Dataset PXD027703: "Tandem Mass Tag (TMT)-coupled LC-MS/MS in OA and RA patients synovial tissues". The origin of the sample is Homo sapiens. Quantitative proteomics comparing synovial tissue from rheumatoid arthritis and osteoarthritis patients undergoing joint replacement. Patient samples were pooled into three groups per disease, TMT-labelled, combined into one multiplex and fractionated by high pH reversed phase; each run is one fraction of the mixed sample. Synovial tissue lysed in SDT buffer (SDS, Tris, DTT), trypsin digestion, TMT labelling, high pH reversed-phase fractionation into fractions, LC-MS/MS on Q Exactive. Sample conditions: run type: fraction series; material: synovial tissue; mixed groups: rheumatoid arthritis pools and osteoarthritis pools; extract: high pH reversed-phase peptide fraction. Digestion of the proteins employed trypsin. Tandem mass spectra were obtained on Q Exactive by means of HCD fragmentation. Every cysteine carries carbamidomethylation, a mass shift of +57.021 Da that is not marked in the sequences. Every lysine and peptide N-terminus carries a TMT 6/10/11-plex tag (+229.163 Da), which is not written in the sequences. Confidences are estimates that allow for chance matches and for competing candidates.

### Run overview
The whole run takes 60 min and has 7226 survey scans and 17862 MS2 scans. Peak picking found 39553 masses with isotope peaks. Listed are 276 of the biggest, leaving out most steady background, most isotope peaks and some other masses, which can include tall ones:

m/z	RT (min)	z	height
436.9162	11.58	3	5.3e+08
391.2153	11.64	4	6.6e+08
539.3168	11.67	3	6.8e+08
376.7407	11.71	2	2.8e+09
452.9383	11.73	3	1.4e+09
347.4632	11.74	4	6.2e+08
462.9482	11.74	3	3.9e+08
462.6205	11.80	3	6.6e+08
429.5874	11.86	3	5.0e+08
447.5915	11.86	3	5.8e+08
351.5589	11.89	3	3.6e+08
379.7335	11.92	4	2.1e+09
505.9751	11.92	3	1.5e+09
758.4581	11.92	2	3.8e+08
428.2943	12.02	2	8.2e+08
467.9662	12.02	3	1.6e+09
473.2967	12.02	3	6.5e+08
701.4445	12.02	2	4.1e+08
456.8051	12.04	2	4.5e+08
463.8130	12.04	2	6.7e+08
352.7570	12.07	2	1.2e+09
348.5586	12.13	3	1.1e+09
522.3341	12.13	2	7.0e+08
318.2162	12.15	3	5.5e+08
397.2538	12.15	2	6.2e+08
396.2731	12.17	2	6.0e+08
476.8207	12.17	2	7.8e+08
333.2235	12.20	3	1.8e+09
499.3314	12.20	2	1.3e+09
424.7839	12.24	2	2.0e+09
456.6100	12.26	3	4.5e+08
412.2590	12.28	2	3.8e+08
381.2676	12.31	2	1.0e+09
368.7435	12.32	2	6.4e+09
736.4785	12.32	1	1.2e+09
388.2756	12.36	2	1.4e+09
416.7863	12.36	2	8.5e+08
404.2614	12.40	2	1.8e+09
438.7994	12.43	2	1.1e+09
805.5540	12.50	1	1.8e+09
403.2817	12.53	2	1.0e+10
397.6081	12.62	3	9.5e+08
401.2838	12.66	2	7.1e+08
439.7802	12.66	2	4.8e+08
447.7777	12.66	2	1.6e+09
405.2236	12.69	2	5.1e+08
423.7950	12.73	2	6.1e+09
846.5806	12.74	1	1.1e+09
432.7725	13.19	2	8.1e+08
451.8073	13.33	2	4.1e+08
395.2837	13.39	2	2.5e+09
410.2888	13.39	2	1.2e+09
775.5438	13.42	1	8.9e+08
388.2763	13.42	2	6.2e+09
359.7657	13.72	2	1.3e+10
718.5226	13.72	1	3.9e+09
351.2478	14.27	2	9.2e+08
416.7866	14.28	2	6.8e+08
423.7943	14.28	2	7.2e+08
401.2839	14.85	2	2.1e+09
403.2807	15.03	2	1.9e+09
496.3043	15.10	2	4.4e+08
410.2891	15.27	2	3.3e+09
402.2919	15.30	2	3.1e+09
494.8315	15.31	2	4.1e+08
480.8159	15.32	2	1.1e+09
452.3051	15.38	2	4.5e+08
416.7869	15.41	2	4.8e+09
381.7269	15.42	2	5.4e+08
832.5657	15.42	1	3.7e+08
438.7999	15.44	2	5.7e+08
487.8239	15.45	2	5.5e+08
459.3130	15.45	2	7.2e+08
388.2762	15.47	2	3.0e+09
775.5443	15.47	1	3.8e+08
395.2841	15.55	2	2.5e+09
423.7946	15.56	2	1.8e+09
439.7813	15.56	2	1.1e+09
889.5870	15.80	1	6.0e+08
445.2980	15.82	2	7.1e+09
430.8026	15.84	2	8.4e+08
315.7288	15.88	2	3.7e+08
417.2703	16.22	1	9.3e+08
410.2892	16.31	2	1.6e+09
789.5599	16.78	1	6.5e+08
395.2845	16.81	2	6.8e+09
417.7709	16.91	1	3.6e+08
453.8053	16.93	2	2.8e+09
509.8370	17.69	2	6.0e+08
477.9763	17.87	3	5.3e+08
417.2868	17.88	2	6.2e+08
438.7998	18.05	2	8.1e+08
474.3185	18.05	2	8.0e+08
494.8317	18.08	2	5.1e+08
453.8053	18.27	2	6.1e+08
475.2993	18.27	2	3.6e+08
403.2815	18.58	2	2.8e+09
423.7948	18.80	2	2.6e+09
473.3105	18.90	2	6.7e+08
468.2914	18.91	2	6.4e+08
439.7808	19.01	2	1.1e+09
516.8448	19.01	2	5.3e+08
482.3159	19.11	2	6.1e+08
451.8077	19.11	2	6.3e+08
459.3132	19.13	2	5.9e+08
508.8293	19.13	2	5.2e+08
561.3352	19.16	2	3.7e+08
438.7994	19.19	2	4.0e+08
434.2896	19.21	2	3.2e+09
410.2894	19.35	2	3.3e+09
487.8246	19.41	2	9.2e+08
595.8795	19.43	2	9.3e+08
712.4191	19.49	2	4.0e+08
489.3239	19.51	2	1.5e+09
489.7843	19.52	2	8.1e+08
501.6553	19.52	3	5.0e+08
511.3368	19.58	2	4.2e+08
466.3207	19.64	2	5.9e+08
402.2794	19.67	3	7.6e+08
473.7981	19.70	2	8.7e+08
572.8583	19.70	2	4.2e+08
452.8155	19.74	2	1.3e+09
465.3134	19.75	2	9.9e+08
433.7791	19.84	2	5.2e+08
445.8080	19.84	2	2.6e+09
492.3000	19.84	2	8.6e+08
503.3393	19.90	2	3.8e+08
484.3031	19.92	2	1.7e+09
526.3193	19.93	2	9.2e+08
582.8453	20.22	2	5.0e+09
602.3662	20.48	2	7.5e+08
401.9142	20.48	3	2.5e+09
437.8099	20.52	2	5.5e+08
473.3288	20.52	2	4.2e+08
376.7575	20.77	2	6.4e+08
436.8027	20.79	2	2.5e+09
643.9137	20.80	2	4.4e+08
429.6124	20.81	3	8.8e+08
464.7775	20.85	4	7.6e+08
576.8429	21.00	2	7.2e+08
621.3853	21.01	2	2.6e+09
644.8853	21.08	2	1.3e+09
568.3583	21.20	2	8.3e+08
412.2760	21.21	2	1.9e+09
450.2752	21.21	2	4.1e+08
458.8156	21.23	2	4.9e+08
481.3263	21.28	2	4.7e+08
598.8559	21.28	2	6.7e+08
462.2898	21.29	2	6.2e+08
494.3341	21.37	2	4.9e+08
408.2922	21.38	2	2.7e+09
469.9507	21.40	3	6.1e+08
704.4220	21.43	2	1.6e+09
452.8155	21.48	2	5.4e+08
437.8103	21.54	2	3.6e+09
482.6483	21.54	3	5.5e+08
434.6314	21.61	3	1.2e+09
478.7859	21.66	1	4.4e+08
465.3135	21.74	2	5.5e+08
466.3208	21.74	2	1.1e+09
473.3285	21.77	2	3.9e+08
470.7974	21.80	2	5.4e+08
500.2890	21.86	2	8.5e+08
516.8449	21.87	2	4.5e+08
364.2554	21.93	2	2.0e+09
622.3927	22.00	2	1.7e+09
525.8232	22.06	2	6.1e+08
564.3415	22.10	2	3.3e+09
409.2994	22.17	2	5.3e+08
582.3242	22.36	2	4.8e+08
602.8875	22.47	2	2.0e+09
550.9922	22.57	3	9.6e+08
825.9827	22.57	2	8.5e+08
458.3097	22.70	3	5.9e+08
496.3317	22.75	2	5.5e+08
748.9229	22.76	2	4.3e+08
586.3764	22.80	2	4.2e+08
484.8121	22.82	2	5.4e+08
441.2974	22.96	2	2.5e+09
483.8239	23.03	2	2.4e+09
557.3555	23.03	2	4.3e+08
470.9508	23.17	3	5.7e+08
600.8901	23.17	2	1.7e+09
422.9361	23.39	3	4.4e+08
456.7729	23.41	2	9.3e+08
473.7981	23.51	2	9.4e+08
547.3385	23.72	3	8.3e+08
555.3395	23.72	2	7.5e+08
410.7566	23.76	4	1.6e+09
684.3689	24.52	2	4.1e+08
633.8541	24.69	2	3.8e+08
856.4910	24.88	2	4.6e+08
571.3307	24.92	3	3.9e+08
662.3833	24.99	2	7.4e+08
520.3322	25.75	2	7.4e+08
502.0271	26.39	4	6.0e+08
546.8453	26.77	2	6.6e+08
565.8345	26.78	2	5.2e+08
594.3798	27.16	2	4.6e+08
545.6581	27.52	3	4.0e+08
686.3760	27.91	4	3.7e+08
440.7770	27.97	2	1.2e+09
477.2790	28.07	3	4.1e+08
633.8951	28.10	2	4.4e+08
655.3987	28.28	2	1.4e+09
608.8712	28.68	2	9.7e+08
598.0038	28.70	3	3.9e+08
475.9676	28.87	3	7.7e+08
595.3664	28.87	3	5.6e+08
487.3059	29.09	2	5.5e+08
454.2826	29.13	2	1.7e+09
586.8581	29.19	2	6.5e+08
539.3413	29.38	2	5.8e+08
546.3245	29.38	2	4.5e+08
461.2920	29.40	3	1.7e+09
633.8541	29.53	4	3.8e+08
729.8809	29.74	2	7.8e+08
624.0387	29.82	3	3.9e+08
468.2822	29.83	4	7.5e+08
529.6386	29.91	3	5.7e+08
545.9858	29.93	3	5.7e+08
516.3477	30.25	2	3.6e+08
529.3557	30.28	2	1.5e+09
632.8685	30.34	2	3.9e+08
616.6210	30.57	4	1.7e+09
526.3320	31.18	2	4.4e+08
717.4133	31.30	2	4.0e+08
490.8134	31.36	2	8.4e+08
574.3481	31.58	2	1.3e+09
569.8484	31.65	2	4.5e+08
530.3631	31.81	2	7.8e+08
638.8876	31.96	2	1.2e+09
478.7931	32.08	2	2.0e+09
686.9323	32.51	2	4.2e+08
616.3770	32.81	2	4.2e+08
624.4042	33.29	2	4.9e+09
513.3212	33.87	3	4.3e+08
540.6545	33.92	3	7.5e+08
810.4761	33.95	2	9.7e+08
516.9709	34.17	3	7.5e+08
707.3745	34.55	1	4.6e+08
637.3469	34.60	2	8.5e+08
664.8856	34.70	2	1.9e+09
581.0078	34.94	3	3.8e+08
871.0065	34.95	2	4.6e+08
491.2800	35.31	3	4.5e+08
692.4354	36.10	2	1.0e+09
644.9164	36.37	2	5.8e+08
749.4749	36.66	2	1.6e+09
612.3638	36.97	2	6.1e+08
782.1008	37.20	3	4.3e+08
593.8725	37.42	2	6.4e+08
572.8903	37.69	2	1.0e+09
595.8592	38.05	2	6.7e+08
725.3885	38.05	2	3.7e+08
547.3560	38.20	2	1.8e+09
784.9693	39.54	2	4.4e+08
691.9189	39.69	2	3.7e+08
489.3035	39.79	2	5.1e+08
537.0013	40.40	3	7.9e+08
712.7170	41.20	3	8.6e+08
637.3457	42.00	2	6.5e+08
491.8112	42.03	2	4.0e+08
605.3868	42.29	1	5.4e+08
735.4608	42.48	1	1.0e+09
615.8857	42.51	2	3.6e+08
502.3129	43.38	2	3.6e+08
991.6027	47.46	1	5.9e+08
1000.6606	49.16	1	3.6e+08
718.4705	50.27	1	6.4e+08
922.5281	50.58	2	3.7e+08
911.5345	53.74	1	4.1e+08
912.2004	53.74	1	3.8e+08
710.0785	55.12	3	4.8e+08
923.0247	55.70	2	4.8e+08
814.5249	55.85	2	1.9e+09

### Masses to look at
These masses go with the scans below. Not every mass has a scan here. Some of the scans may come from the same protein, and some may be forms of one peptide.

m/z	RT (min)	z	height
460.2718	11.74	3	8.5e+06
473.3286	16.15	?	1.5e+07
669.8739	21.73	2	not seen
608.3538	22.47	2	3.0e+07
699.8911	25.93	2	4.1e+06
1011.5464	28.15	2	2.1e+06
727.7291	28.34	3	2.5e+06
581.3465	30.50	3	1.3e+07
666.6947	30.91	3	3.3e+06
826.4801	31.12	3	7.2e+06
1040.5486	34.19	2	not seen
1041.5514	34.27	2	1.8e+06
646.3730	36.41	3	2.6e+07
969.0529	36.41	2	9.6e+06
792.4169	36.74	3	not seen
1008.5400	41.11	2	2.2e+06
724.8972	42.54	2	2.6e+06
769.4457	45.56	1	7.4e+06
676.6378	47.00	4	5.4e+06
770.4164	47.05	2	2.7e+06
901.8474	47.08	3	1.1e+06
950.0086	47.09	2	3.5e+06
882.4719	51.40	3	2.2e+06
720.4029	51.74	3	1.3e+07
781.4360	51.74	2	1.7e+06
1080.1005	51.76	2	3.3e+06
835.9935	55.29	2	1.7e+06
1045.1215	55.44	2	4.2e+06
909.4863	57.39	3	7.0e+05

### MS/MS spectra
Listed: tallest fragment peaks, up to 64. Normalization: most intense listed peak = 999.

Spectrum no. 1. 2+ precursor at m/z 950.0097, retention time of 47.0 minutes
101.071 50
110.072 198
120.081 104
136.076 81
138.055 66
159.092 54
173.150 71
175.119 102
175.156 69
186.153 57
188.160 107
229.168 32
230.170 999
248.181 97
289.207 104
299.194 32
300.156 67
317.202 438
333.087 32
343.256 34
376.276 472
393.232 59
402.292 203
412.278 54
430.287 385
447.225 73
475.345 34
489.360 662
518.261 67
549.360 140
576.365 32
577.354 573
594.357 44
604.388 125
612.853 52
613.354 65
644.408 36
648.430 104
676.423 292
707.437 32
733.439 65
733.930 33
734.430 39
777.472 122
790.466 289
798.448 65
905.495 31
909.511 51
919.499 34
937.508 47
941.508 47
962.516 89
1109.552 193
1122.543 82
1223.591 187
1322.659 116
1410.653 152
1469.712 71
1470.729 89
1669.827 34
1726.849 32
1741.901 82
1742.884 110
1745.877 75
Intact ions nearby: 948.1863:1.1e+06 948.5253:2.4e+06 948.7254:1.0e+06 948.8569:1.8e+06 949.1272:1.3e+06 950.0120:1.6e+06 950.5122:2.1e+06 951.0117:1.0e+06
Interpreted peaks:
376.276  y1
489.360  y2
604.388  y3
790.466  y4
905.495  y5
962.516  y6
1122.543  y7
1223.591  y8
1322.659  y9
317.202  b1
430.287  b2
577.354  b3
676.423  b4
777.472  b5
937.508  b6
1109.552  b8
1410.653  b10
412.278  b2-H2O
919.499  b6-H2O
289.207  a1
402.292  a2
549.360  a3
648.430  a4
909.511  a6
333.087  internal-CGD
120.081  imm F
159.092  imm W
230.170  whole tag
Best candidate: SIFVTCGDWDLK - 99%

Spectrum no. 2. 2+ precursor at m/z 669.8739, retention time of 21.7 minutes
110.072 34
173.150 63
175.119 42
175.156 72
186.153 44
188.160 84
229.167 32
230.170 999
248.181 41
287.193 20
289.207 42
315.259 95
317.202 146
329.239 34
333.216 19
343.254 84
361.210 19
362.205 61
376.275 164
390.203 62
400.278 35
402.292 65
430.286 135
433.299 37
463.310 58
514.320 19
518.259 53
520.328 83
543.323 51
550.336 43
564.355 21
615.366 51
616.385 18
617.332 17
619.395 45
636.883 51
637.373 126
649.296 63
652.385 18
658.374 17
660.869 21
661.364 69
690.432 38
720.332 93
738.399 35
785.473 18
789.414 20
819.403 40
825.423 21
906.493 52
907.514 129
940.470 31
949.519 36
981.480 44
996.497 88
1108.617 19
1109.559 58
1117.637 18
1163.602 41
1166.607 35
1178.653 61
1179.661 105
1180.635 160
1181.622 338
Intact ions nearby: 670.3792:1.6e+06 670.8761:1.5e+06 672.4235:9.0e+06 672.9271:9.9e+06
Interpreted peaks:
376.275  y1
433.299  y2
520.328  y3
619.395  y4
690.432  y5
949.519  y8
390.203  b1
518.259  b3
649.296  b4
720.332  b5
819.403  b6
362.205  a1
660.869  p-H2O^2
230.170  whole tag
Best candidate: CAGMAVSGK - 90%

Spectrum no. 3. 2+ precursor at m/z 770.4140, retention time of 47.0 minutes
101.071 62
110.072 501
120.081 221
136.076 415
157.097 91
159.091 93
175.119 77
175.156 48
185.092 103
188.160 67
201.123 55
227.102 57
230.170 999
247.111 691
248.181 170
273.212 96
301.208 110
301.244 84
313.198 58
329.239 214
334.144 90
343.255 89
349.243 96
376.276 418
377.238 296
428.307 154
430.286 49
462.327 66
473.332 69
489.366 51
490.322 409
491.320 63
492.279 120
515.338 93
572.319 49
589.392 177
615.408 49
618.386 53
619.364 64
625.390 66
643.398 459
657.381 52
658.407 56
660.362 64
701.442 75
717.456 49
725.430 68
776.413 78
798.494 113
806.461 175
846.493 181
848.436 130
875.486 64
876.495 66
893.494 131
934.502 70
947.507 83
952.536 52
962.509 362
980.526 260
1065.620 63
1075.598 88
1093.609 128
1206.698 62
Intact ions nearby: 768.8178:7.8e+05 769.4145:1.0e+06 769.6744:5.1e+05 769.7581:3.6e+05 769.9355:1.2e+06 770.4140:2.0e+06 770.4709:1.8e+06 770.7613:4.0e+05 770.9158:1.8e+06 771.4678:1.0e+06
Interpreted peaks:
247.111  y2
334.144  y3
329.239  b1
428.307  b2
515.338  b3
643.398  b4
806.461  b5
893.494  b6
980.526  b7
1093.609  b8
1206.698  b9
625.390  b4-H2O
875.486  b6-H2O
962.509  b7-H2O
1075.598  b8-H2O
301.244  a1
952.536  a7
1065.620  a8
101.071  imm Q
136.076  imm Y
230.170  whole tag
876.495  b6-H2O M+1
Best candidate: VVSQYSSLLSPM - 90%

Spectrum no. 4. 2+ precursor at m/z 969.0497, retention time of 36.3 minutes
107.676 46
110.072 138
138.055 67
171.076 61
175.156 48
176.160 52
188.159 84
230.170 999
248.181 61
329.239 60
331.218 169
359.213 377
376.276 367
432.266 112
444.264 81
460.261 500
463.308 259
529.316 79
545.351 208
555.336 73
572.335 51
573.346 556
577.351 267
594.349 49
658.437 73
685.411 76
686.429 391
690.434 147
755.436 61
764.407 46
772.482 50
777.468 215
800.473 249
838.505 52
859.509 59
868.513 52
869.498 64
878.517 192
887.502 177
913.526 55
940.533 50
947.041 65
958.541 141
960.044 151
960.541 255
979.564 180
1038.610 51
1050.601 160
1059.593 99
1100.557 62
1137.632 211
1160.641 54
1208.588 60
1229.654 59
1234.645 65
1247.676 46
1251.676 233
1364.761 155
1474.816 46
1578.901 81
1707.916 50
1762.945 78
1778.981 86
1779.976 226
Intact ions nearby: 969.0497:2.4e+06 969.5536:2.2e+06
Interpreted peaks:
376.276  y1
463.308  y2
577.351  y3
690.434  y4
777.468  y5
878.517  y6
979.564  y7
1050.601  y8
1137.632  y9
1251.676  y10
1364.761  y11
1578.901  y13
359.213  b1
460.261  b2
573.346  b3
686.429  b4
800.473  b5
887.502  b6
958.541  b7
1059.593  b8
1160.641  b9
1247.676  b10
1234.645  y10-NH3
555.336  b3-H2O
869.498  b6-H2O
940.533  b7-H2O
1229.654  b10-H2O
331.218  a1
432.266  a2
545.351  a3
658.437  a4
772.482  a5
859.509  a6
960.044  p-H2O^2
960.541  p-NH3^2
230.170  whole tag
Best candidate: ETLLNSATTSLNSK - 99%

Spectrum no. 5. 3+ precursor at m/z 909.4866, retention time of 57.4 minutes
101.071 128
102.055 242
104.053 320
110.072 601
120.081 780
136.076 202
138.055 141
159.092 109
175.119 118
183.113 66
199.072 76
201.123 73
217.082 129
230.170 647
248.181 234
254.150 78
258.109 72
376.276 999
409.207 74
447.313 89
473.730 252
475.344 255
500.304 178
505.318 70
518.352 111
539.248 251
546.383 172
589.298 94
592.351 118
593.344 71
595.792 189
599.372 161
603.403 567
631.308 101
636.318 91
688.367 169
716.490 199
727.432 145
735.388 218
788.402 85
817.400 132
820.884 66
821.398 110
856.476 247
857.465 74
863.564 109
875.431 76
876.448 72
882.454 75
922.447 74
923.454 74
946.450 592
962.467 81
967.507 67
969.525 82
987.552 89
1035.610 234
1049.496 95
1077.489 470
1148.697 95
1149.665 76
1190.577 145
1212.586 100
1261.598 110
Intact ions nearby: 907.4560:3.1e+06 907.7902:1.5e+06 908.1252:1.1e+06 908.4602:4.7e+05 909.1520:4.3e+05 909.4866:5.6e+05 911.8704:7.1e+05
Interpreted peaks:
376.276  y1
475.344  y2
546.383  y3
603.403  y4
716.490  y5
863.564  y6
1035.610  y8
1148.697  y9
589.298  b3
688.367  b4
817.400  b5
946.450  b6
1077.489  b7
1190.577  b8
1049.496  a7
199.072  internal-SE-H2O
217.082  internal-SE
102.055  imm E
104.053  imm M
120.081  imm F
230.170  whole tag
Best candidate: NMNVEEMLASEVLGDFLGAVK with an M+2 precursor - 99%

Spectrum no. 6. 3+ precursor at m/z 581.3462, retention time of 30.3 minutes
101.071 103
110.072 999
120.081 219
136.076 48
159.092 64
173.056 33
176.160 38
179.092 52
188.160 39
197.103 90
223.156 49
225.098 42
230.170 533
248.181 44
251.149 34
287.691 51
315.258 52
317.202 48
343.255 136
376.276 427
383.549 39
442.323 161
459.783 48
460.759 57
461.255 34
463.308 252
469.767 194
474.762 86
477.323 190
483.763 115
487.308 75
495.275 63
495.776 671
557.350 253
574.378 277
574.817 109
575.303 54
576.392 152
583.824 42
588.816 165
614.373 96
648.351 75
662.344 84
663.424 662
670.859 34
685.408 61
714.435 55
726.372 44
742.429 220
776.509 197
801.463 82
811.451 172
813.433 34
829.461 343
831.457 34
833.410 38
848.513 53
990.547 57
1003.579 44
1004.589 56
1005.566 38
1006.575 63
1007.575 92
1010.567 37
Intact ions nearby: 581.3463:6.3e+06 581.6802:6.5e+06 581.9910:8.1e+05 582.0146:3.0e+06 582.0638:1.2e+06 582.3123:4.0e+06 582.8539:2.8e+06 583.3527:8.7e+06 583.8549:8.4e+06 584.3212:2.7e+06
Interpreted peaks:
376.276  y1
463.308  y2
576.392  y3
663.424  y4
776.509  y5
343.255  b1
442.323  b2
557.350  b3
614.373  b4
742.429  b5
829.461  b6
483.763  b7^2
583.824  b9^2
223.156  y2-H2O^2
811.451  b6-H2O
474.762  b7-H2O^2
574.817  b9-H2O^2
575.303  b9-NH3^2
315.258  a1
714.435  a5
801.463  a6
173.056  internal-N[+0.9840]G
197.103  internal-SH-CO
225.098  internal-SH
251.149  internal-HI
101.071  imm Q
110.072  imm H
230.170  whole tag
Best candidate: LVN[+0.9840]GQSHISLSK - 99%

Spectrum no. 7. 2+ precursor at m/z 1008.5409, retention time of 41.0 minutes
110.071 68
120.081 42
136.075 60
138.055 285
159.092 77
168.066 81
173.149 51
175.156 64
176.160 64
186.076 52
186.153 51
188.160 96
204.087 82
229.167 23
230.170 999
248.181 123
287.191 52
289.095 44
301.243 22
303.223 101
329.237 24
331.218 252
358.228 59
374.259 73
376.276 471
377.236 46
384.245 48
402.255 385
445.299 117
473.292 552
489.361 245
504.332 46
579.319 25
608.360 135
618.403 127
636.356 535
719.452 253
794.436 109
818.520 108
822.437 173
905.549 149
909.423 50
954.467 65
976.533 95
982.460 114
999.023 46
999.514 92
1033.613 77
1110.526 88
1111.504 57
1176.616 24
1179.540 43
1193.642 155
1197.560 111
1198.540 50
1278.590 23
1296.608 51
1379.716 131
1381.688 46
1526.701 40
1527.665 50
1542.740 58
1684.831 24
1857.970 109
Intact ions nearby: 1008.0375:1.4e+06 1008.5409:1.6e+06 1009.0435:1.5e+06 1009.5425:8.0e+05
Interpreted peaks:
376.276  y1
489.361  y2
618.403  y3
719.452  y4
818.520  y5
905.549  y6
1033.613  y7
1193.642  y8
1379.716  y9
331.218  b1
402.255  b2
473.292  b3
636.356  b4
822.437  b5
982.460  b6
1110.526  b7
1197.560  b8
1526.701  b11
1176.616  y8-NH3
384.245  b2-H2O
1179.540  b8-H2O
303.223  a1
374.259  a2
445.299  a3
608.360  a4
794.436  a5
954.467  a6
999.023  p-H2O^2
999.514  p-NH3^2
289.095  internal-CQ
136.075  imm Y
159.092  imm W
230.170  whole tag
Best candidate: TAAYWCQSVTELK with an M+1 precursor - 99%

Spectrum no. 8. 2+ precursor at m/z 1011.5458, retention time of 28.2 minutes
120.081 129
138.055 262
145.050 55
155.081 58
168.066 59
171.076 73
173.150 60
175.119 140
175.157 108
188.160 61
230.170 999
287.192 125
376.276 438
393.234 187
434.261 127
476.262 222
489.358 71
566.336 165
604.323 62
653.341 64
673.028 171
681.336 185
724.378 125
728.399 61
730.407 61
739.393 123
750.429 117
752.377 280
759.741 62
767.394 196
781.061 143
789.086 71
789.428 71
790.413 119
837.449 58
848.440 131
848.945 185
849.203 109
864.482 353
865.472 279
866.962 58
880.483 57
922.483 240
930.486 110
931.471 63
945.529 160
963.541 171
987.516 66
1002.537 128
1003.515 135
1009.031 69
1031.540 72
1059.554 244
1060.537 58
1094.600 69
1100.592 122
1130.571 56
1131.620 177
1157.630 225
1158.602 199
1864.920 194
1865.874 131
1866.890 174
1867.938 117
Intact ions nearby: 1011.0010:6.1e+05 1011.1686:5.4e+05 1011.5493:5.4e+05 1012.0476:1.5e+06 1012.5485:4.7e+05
Interpreted peaks:
376.276  y1
489.358  y2
750.429  y4
864.482  y5
963.541  y6
1100.592  y7
1157.630  y8
393.234  b1
681.336  b4
752.377  b5
865.472  b6
922.483  b7
1059.554  b8
1158.602  b9
945.529  y6-H2O
848.440  b6-NH3
653.341  a4
724.378  a5
1031.540  a8
1002.537  p-H2O^2
230.170  whole tag
Best candidate: YSNSALGHVNCTIK - 99%

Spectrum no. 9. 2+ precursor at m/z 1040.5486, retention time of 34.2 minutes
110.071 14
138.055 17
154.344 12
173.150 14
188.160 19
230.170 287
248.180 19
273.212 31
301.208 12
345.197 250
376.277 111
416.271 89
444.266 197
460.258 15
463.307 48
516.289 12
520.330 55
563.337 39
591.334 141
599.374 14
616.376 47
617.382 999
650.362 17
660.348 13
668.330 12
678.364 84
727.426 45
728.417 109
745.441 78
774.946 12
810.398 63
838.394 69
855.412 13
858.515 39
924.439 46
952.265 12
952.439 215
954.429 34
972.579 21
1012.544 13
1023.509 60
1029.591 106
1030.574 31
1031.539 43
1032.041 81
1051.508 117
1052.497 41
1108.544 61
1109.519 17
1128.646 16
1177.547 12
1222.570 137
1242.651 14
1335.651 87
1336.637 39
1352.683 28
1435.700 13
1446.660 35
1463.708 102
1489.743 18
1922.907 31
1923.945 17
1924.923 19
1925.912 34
Interpreted peaks:
376.277  y1
463.307  y2
520.330  y3
617.382  y4
745.441  y5
858.515  y6
972.579  y7
1029.591  y8
1128.646  y9
1489.743  y12
345.197  b1
444.266  b2
591.334  b3
678.364  b4
838.394  b5
952.439  b6
1051.508  b7
1108.544  b8
1222.570  b9
1335.651  b10
1463.708  b11
599.374  y4-H2O
727.426  y5-H2O
728.417  y5-NH3
810.398  y13-NH3^2
660.348  b4-H2O
416.271  a2
563.337  a3
924.439  a6
1023.509  a7
1031.539  p-H2O^2
1032.041  p-NH3^2
230.170  whole tag
Best candidate: DVFSCNVGNLQPGSK - 99%

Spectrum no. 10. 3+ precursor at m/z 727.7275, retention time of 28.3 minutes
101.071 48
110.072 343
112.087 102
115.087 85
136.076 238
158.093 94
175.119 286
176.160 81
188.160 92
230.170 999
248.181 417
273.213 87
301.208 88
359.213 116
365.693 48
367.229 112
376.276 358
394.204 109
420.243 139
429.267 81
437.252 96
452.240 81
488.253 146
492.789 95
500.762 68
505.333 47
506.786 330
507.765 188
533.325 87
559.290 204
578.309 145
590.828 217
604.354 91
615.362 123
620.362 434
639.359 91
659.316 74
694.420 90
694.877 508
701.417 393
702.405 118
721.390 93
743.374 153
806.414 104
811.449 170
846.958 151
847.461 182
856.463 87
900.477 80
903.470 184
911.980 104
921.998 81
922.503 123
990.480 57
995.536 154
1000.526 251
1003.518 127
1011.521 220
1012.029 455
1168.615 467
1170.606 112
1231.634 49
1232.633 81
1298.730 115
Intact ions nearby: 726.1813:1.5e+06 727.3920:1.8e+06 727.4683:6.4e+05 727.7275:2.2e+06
Interpreted peaks: no assignments
Best candidate: unassigned

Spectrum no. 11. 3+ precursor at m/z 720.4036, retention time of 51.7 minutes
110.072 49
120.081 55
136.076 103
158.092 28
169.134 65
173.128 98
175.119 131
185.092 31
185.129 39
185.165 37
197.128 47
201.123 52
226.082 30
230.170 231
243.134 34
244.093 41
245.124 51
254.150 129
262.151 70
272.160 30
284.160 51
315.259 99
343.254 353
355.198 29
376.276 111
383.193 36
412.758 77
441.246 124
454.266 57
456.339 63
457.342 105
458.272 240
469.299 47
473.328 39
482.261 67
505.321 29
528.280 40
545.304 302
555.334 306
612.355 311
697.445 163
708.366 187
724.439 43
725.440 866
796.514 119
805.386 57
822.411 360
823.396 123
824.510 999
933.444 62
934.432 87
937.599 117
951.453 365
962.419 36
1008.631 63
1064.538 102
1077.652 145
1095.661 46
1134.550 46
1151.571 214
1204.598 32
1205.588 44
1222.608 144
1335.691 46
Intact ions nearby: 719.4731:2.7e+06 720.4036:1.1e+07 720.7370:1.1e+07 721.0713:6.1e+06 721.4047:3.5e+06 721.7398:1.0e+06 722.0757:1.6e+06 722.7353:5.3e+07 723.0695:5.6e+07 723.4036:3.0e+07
Interpreted peaks:
175.119  y1
262.151  y2
458.272  y4
545.304  y5
708.366  y6
822.411  y7
951.453  y8
1064.538  y9
1151.571  y10
1222.608  y11
1335.691  y12
343.254  b1
555.334  b3
612.355  b4
725.440  b5
824.510  b6
937.599  b7
1008.631  b8
1095.661  b9
158.092  y1-NH3
245.124  y2-NH3
441.246  y4-NH3
528.280  y5-NH3
805.386  y7-NH3
933.444  y8-H2O
934.432  y8-NH3
1134.550  y10-NH3
1204.598  y11-H2O
1205.588  y11-NH3
1077.652  b9-H2O
315.259  a1
697.445  a5
796.514  a6
169.134  internal-PV-CO
173.128  internal-SL-CO
185.092  internal-SP
185.129  internal-IA
197.128  internal-PV
201.123  internal-SL
226.082  internal-EN-H2O
243.134  internal-LE
244.093  internal-EN
254.150  internal-IAS-H2O
272.160  internal-IAS
284.160  internal-SPV
383.193  internal-PN[+0.9840]GL
482.261  internal-PN[+0.9840]GLV
136.076  imm Y
230.170  whole tag
Best candidate: LPN[+0.9840]GLVIASLENYSPVSR - 98%

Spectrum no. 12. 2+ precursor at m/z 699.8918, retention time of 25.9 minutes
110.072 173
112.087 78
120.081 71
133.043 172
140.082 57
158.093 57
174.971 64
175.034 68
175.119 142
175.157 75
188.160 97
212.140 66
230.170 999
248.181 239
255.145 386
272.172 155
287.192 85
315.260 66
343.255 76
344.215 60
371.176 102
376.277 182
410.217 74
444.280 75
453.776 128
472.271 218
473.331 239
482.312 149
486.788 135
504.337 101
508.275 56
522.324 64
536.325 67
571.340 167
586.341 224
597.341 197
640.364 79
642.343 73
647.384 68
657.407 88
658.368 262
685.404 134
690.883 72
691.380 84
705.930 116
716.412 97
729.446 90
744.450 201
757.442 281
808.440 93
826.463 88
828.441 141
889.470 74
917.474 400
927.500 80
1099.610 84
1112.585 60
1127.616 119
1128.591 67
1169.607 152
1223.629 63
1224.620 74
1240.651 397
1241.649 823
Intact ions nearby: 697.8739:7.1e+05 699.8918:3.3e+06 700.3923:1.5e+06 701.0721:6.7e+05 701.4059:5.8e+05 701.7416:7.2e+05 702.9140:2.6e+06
Interpreted peaks:
175.119  y1
272.172  y2
482.312  y4
642.343  y5
828.441  y7
927.500  y8
1112.585  y10
287.192  b1
344.215  b2
472.271  b3
571.340  b4
658.368  b5
757.442  b6
917.474  b7
1127.616  b9
158.093  y1-NH3
255.145  y2-NH3
640.364  b5-H2O
444.280  a3
729.446  a6
1099.610  a9
690.883  p-H2O^2
691.380  p-NH3^2
371.176  internal-CPL
112.087  imm R-NH3
133.043  imm C(cam)
230.170  whole tag
Best candidate: GGQVSVCPLPR - 99%

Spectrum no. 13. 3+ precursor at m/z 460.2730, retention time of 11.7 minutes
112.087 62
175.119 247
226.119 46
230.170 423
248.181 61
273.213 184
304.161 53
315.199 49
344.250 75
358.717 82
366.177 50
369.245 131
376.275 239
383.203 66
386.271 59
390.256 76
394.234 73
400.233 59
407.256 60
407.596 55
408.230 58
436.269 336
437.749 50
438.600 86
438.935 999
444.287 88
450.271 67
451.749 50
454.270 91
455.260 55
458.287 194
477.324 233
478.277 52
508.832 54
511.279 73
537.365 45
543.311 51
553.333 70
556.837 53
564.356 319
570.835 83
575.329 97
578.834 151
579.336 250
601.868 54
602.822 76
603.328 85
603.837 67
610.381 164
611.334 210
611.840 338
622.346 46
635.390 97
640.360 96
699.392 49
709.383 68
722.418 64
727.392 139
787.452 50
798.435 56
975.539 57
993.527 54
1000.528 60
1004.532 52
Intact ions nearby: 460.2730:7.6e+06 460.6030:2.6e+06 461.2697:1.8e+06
Interpreted peaks:
376.275  y1
477.324  y2
564.356  y3
635.390  y4
722.418  y5
993.527  y8
386.271  b1
408.230  b6^2
451.749  b7^2
975.539  y8-H2O
553.333  b3-NH3
640.360  b4-NH3
727.392  b5-NH3
798.435  b6-NH3
454.270  p-H2O^3
112.087  imm R-NH3
230.170  whole tag
Best candidate: RPSSSASTK - 99%

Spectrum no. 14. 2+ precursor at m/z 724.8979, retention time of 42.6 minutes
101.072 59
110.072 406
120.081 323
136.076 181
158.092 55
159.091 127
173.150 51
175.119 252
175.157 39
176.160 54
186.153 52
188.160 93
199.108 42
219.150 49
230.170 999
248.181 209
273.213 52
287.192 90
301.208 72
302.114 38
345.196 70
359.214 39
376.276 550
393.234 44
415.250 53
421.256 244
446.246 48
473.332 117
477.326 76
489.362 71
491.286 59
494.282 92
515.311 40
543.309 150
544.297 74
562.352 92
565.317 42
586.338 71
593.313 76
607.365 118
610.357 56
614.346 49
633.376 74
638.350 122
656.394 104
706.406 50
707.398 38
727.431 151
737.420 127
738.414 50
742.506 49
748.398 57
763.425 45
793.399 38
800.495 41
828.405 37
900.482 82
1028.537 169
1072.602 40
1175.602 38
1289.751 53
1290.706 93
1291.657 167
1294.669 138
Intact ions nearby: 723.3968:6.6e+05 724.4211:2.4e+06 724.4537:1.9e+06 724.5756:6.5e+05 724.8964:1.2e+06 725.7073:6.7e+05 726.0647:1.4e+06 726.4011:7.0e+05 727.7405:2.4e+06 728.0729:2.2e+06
Interpreted peaks:
175.119  y1
421.256  y3
793.399  y6
287.192  b1
415.250  b2
543.309  b3
656.394  b4
727.431  b5
1028.537  b7
1175.602  b8
158.092  y1-NH3
515.311  a3
101.072  imm Q
120.081  imm F
159.091  imm W
230.170  whole tag
Best candidate: GQQLAWDFVR - 99%

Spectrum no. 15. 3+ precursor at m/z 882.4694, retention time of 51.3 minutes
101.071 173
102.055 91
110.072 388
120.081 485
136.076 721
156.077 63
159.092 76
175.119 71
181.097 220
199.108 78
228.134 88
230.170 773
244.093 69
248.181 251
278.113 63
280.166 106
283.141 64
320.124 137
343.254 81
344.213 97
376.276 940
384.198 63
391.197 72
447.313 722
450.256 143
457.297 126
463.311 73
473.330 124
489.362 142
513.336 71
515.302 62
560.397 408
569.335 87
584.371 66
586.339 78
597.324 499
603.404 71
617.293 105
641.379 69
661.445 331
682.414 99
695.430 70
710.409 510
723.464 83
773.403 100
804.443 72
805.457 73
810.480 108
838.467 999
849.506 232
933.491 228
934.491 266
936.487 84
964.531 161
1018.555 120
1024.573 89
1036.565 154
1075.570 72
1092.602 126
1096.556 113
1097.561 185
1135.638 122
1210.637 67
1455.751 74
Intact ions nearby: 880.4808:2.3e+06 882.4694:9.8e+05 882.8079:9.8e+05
Interpreted peaks:
376.276  y1
447.313  y2
560.397  y3
661.445  y4
849.506  y6
964.531  y7
1092.602  y8
450.256  b2
597.324  b3
710.409  b4
838.467  b5
1036.565  b7
1135.638  b8
1075.570  y8-NH3
1018.555  b7-H2O
569.335  a3
682.414  a4
181.097  internal-PT-H2O
199.108  internal-PT
228.134  internal-VQ
244.093  internal-QD
320.124  internal-FGD
617.293  internal-PTVFGD
101.071  imm Q
120.081  imm F
136.076  imm Y
230.170  whole tag
Best candidate: GYFIQPTVFGDVQDGMTIAK - 90%

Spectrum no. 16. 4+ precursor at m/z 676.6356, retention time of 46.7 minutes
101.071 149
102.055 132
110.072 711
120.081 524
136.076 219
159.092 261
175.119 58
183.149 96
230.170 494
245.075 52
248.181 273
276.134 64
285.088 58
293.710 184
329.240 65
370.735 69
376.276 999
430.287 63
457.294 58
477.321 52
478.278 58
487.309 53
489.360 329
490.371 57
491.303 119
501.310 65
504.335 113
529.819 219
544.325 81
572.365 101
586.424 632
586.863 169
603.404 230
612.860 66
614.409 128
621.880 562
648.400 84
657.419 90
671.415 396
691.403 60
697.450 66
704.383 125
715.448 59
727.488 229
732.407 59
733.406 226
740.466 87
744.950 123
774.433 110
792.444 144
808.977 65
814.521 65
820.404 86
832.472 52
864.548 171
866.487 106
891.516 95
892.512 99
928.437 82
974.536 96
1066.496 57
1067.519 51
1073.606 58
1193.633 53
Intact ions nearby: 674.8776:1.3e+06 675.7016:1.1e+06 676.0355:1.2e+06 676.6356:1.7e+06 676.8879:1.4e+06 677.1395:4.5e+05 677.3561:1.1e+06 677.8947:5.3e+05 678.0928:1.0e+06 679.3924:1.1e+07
Interpreted peaks:
376.276  y1
489.360  y2
293.710  y3^2
715.448  y4
792.444  y20^3
329.240  b1
430.287  b2
614.409  b4
727.488  b5
864.548  b6
501.310  b7^2
529.819  b8^2
621.880  b10^2
671.415  b11^2
744.950  b12^2
808.977  b13^2
866.487  b14^2
697.450  y4-H2O
245.075  internal-DE
276.134  internal-FQ
101.071  imm Q
102.055  imm E
110.072  imm H
120.081  imm F
230.170  whole tag
Best candidate: VTIALHHGLAVFQDEGAEPLK - 99%

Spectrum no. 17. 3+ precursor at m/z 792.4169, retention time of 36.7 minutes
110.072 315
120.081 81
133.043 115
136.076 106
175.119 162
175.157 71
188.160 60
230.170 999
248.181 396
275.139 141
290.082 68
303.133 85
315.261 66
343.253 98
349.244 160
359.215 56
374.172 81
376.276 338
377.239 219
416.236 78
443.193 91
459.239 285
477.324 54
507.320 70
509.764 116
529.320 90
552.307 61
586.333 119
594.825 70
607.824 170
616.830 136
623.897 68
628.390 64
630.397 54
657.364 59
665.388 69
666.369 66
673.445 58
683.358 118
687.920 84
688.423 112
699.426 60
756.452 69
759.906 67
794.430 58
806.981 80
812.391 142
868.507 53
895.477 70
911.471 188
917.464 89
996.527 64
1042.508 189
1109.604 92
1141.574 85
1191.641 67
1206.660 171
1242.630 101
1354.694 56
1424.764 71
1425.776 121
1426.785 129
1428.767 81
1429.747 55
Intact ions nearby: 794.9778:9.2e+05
Interpreted peaks:
175.119  y1
683.358  y6
911.471  y8
1042.508  y9
1141.574  y10
1242.630  y11
917.464  b6
459.239  b6^2
509.764  b7^2
616.830  b9^2
666.369  b10^2
607.824  b9-H2O^2
657.364  b10-H2O^2
110.072  imm H
230.170  whole tag
Best candidate: MRPSTDTITVMVENSHGLR with an M+2 precursor - 99%

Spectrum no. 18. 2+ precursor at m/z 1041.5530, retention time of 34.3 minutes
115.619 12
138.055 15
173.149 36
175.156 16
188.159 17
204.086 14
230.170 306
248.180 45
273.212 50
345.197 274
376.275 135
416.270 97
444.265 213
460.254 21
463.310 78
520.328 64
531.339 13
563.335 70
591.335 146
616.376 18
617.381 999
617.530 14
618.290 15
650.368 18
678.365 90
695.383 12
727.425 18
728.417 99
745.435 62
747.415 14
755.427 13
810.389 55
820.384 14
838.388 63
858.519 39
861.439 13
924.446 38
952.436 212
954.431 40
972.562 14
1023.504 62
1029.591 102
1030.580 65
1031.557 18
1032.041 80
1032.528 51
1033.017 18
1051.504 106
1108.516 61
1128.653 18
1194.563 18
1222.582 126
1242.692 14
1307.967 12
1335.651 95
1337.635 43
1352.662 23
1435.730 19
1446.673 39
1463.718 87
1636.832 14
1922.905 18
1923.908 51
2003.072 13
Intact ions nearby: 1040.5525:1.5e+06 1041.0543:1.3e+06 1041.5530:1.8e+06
Interpreted peaks:
376.275  y1
463.310  y2
520.328  y3
617.381  y4
745.435  y5
858.519  y6
972.562  y7
1029.591  y8
1128.653  y9
1242.692  y10
1636.832  y13
345.197  b1
444.265  b2
591.335  b3
678.365  b4
838.388  b5
952.436  b6
1051.504  b7
1108.516  b8
1222.582  b9
1335.651  b10
1463.718  b11
727.425  y5-H2O
728.417  y5-NH3
820.384  b5-H2O
1446.673  b11-NH3
416.270  a2
563.335  a3
650.368  a4
924.446  a6
1023.504  a7
1031.557  p-H2O^2
1032.041  p-NH3^2
230.170  whole tag
Best candidate: DVFSCNVGNLQPGSK with an M+2 precursor - 99%

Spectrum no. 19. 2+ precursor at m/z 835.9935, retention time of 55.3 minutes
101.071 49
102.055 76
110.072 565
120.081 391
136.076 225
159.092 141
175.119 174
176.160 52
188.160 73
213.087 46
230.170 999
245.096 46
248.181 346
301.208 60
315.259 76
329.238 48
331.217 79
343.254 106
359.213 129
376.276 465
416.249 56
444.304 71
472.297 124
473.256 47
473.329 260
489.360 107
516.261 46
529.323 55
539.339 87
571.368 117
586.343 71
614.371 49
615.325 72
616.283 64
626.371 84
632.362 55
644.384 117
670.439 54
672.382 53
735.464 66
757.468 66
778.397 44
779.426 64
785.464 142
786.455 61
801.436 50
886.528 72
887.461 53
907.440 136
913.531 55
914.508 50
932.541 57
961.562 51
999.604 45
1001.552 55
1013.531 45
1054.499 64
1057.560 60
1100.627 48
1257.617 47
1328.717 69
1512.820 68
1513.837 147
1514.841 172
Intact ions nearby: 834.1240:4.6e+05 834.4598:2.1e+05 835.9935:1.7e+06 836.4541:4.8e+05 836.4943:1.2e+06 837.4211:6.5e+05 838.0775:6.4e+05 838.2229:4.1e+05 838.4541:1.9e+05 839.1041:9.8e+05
Interpreted peaks:
376.276  y1
539.339  y2
626.371  y3
886.528  y5
1001.552  y6
1100.627  y7
359.213  b1
472.297  b2
571.368  b3
670.439  b4
785.464  b5
932.541  b6
914.508  b6-H2O
331.217  a1
444.304  a2
757.468  a5
102.055  imm E
120.081  imm F
136.076  imm Y
230.170  whole tag
Best candidate: ELVVDFLSYK - 99%

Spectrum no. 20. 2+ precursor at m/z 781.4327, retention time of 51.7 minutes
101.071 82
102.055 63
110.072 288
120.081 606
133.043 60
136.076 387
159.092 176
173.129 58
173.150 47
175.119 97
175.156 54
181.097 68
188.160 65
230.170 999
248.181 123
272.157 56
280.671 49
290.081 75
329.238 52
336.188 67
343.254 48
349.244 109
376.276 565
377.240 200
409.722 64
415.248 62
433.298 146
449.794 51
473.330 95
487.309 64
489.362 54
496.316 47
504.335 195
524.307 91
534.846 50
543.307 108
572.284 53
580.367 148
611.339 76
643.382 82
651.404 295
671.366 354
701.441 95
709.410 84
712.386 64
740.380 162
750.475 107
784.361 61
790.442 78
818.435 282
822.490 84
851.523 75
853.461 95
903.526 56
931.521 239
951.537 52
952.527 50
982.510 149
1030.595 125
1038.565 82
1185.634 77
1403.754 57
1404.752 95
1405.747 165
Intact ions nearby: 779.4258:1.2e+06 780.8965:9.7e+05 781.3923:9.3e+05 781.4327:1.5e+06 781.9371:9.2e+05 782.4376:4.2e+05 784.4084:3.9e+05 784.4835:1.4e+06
Interpreted peaks:
376.276  y1
433.298  y2
580.367  y3
709.410  y4
822.490  y5
951.537  y6
1038.565  y7
1185.634  y8
377.240  b1
524.307  b2
611.339  b3
740.380  b4
853.461  b5
982.510  b6
349.244  a1
496.316  a2
712.386  a4
102.055  imm E
120.081  imm F
230.170  whole tag
Best candidate: FFSELEFGK - 90%

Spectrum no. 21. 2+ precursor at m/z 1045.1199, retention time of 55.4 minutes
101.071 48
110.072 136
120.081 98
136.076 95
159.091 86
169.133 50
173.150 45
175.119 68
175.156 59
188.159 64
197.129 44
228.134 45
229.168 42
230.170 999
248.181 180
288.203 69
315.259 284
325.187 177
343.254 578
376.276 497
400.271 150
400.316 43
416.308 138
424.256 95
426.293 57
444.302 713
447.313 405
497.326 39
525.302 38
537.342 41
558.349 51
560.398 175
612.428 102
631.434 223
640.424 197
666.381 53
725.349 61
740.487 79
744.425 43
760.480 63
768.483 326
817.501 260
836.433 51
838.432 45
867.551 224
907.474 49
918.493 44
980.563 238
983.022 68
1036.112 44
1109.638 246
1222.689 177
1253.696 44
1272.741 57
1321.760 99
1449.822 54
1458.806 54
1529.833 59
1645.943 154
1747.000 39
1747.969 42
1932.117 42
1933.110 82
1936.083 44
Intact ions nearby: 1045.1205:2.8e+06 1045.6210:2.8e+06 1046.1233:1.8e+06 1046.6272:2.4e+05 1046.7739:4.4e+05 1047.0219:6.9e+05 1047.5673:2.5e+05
Interpreted peaks:
376.276  y1
447.313  y2
560.398  y3
631.434  y4
760.480  y5
817.501  y6
980.563  y7
1222.689  y9
1321.760  y10
1449.822  y11
1645.943  y13
1747.000  y14
343.254  b1
444.302  b2
640.424  b4
768.483  b5
867.551  b6
1272.741  b9
1458.806  b11
1529.833  b12
426.293  b2-H2O
315.259  a1
416.308  a2
612.428  a4
740.487  a5
1036.112  p-H2O^2
169.133  internal-PV-CO
197.129  internal-PV
228.134  internal-VQ
325.187  internal-PVQ
424.256  internal-PVQV
537.342  internal-PVQVL
666.381  internal-PVQVLE
101.071  imm Q
136.076  imm Y
230.170  whole tag
Best candidate: LTPVQVLEYGEAIAK - 99%

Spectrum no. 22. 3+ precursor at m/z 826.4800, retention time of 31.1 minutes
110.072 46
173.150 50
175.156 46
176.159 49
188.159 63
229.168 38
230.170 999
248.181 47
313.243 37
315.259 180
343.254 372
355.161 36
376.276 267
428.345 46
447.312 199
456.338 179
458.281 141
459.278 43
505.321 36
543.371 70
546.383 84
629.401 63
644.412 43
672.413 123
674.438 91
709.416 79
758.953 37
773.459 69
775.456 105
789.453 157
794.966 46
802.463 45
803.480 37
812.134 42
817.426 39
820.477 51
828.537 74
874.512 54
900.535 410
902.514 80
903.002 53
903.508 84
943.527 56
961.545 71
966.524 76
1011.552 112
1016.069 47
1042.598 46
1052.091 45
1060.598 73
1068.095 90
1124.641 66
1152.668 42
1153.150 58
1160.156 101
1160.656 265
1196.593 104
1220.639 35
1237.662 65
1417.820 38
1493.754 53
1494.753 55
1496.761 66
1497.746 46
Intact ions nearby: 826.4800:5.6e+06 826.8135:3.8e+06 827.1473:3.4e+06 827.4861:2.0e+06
Interpreted peaks:
376.276  y1
447.312  y2
546.383  y3
674.438  y4
803.480  y5
900.535  y6
629.401  y7^2
1417.820  y8
709.416  y8^2
758.953  y9^2
802.463  y10^2
903.508  y12^2
1011.552  y14^2
1068.095  y15^2
343.254  b1
456.338  b2
543.371  b3
672.413  b4
773.459  b5
874.512  b6
961.545  b7
1060.598  b8
1220.639  b9
789.453  b10^2
966.524  b13^2
1016.069  b14^2
943.527  b7-H2O
1042.598  b8-H2O
315.259  a1
428.345  a2
820.477  p-H2O^3
355.161  internal-PEQ
230.170  whole tag
Best candidate: LISETTSVCKPEQVAK - 99%

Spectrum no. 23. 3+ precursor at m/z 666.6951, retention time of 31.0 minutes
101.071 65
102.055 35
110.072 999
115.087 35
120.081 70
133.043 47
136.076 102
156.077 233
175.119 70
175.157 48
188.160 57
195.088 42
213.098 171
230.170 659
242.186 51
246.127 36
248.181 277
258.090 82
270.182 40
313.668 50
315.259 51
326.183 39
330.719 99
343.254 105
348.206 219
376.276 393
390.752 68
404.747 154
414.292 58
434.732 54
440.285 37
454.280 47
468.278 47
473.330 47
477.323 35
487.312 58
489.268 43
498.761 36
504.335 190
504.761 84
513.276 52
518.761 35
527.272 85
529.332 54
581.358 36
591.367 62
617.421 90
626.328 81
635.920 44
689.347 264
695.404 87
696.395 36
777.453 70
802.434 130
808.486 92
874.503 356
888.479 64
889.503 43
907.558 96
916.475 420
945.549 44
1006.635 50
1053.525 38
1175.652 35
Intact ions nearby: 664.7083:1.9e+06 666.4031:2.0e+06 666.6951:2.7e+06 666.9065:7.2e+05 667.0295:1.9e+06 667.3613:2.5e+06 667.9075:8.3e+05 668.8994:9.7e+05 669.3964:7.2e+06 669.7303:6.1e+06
Interpreted peaks:
376.276  y1
504.335  y2
617.421  y3
777.453  y4
874.503  y5
945.549  y6
343.254  b1
414.292  b2
689.347  b4
802.434  b5
916.475  b6
527.272  b7^2
487.312  y2-NH3
518.761  b7-NH3^2
315.259  a1
888.479  a6
258.090  internal-PC
101.071  imm Q
110.072  imm H
133.043  imm C(cam)
230.170  whole tag
Best candidate: LACDLNHAPCIQK - 99%

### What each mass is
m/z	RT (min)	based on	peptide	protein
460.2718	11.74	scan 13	RPSSSASTK	SORBS1
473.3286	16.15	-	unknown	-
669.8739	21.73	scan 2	CAGMAVSGK	KDSR
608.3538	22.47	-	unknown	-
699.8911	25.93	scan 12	GGQVSVCPLPR	ITGAM (or a close relative)
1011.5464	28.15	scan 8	YSNSALGHVNCTIK	RTN4
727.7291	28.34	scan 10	unknown	-
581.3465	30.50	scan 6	LVN[+0.9840]GQSHISLSK	C4B (or a close relative)
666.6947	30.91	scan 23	LACDLNHAPCIQK	ERAP2
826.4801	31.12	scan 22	LISETTSVCKPEQVAK	KDSR
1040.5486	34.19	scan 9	DVFSCNVGNLQPGSK	VWA5A
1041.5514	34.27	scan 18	DVFSCNVGNLQPGSK with an M+2 precursor	VWA5A
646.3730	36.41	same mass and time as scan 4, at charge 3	ETLLNSATTSLNSK	CCT4
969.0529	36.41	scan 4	ETLLNSATTSLNSK	CCT4
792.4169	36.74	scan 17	MRPSTDTITVMVENSHGLR with an M+2 precursor	C4B (or a close relative)
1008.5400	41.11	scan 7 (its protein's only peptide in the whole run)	TAAYWCQSVTELK with an M+1 precursor	DPYD (rests on one peptide)
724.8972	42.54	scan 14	GQQLAWDFVR	ERAP2
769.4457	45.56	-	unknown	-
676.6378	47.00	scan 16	VTIALHHGLAVFQDEGAEPLK	C4B (or a close relative)
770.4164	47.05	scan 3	VVSQYSSLLSPM	CCT4
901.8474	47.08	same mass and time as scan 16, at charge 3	VTIALHHGLAVFQDEGAEPLK	C4B (or a close relative)
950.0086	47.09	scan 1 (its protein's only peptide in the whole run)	SIFVTCGDWDLK	ERI3 (rests on one peptide)
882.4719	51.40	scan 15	GYFIQPTVFGDVQDGMTIAK	ALDH2
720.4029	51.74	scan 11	LPN[+0.9840]GLVIASLENYSPVSR	UQCRC2
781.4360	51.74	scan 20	FFSELEFGK	SORBS1
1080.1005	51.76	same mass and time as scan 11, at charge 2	LPN[+0.9840]GLVIASLENYSPVSR	UQCRC2
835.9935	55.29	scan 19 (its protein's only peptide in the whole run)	ELVVDFLSYK	BCL2L1 (rests on one peptide)
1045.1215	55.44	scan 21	LTPVQVLEYGEAIAK	SORBS1
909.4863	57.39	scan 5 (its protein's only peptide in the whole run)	NMNVEEMLASEVLGDFLGAVK with an M+2 precursor	SGCE (rests on one peptide)

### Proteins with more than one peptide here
- Scans 2 and 22: 2 peptides of 3-ketodihydrosphingosine reductase (KDSR, Q06136). These scans cover residues 121-129 and 237-252 of its 332 residues.
- Scans 3 and 4: 2 peptides of T-complex protein 1 subunit delta (CCT4, P50991). These scans cover residues 161-186 of its 539 residues.
- Scans 6, 16 and 17: 3 peptides of Complement C4-B (C4B, P0C0L5). These scans cover residues 167-185, 305-316 and 1145-1165 of its 1744 residues. Each could also come from a close relative.
- Scans 13, 20 and 21: 3 peptides of Sorbin and SH3 domain-containing protein 1 (SORBS1, Q9BX66). These scans cover residues 570-578, 701-709 and 861-875 of its 1292 residues.
- Scans 14 and 23: 2 peptides of Endoplasmic reticulum aminopeptidase 2 (ERAP2, Q6P179). These scans cover residues 757-769 and 868-877 of its 960 residues.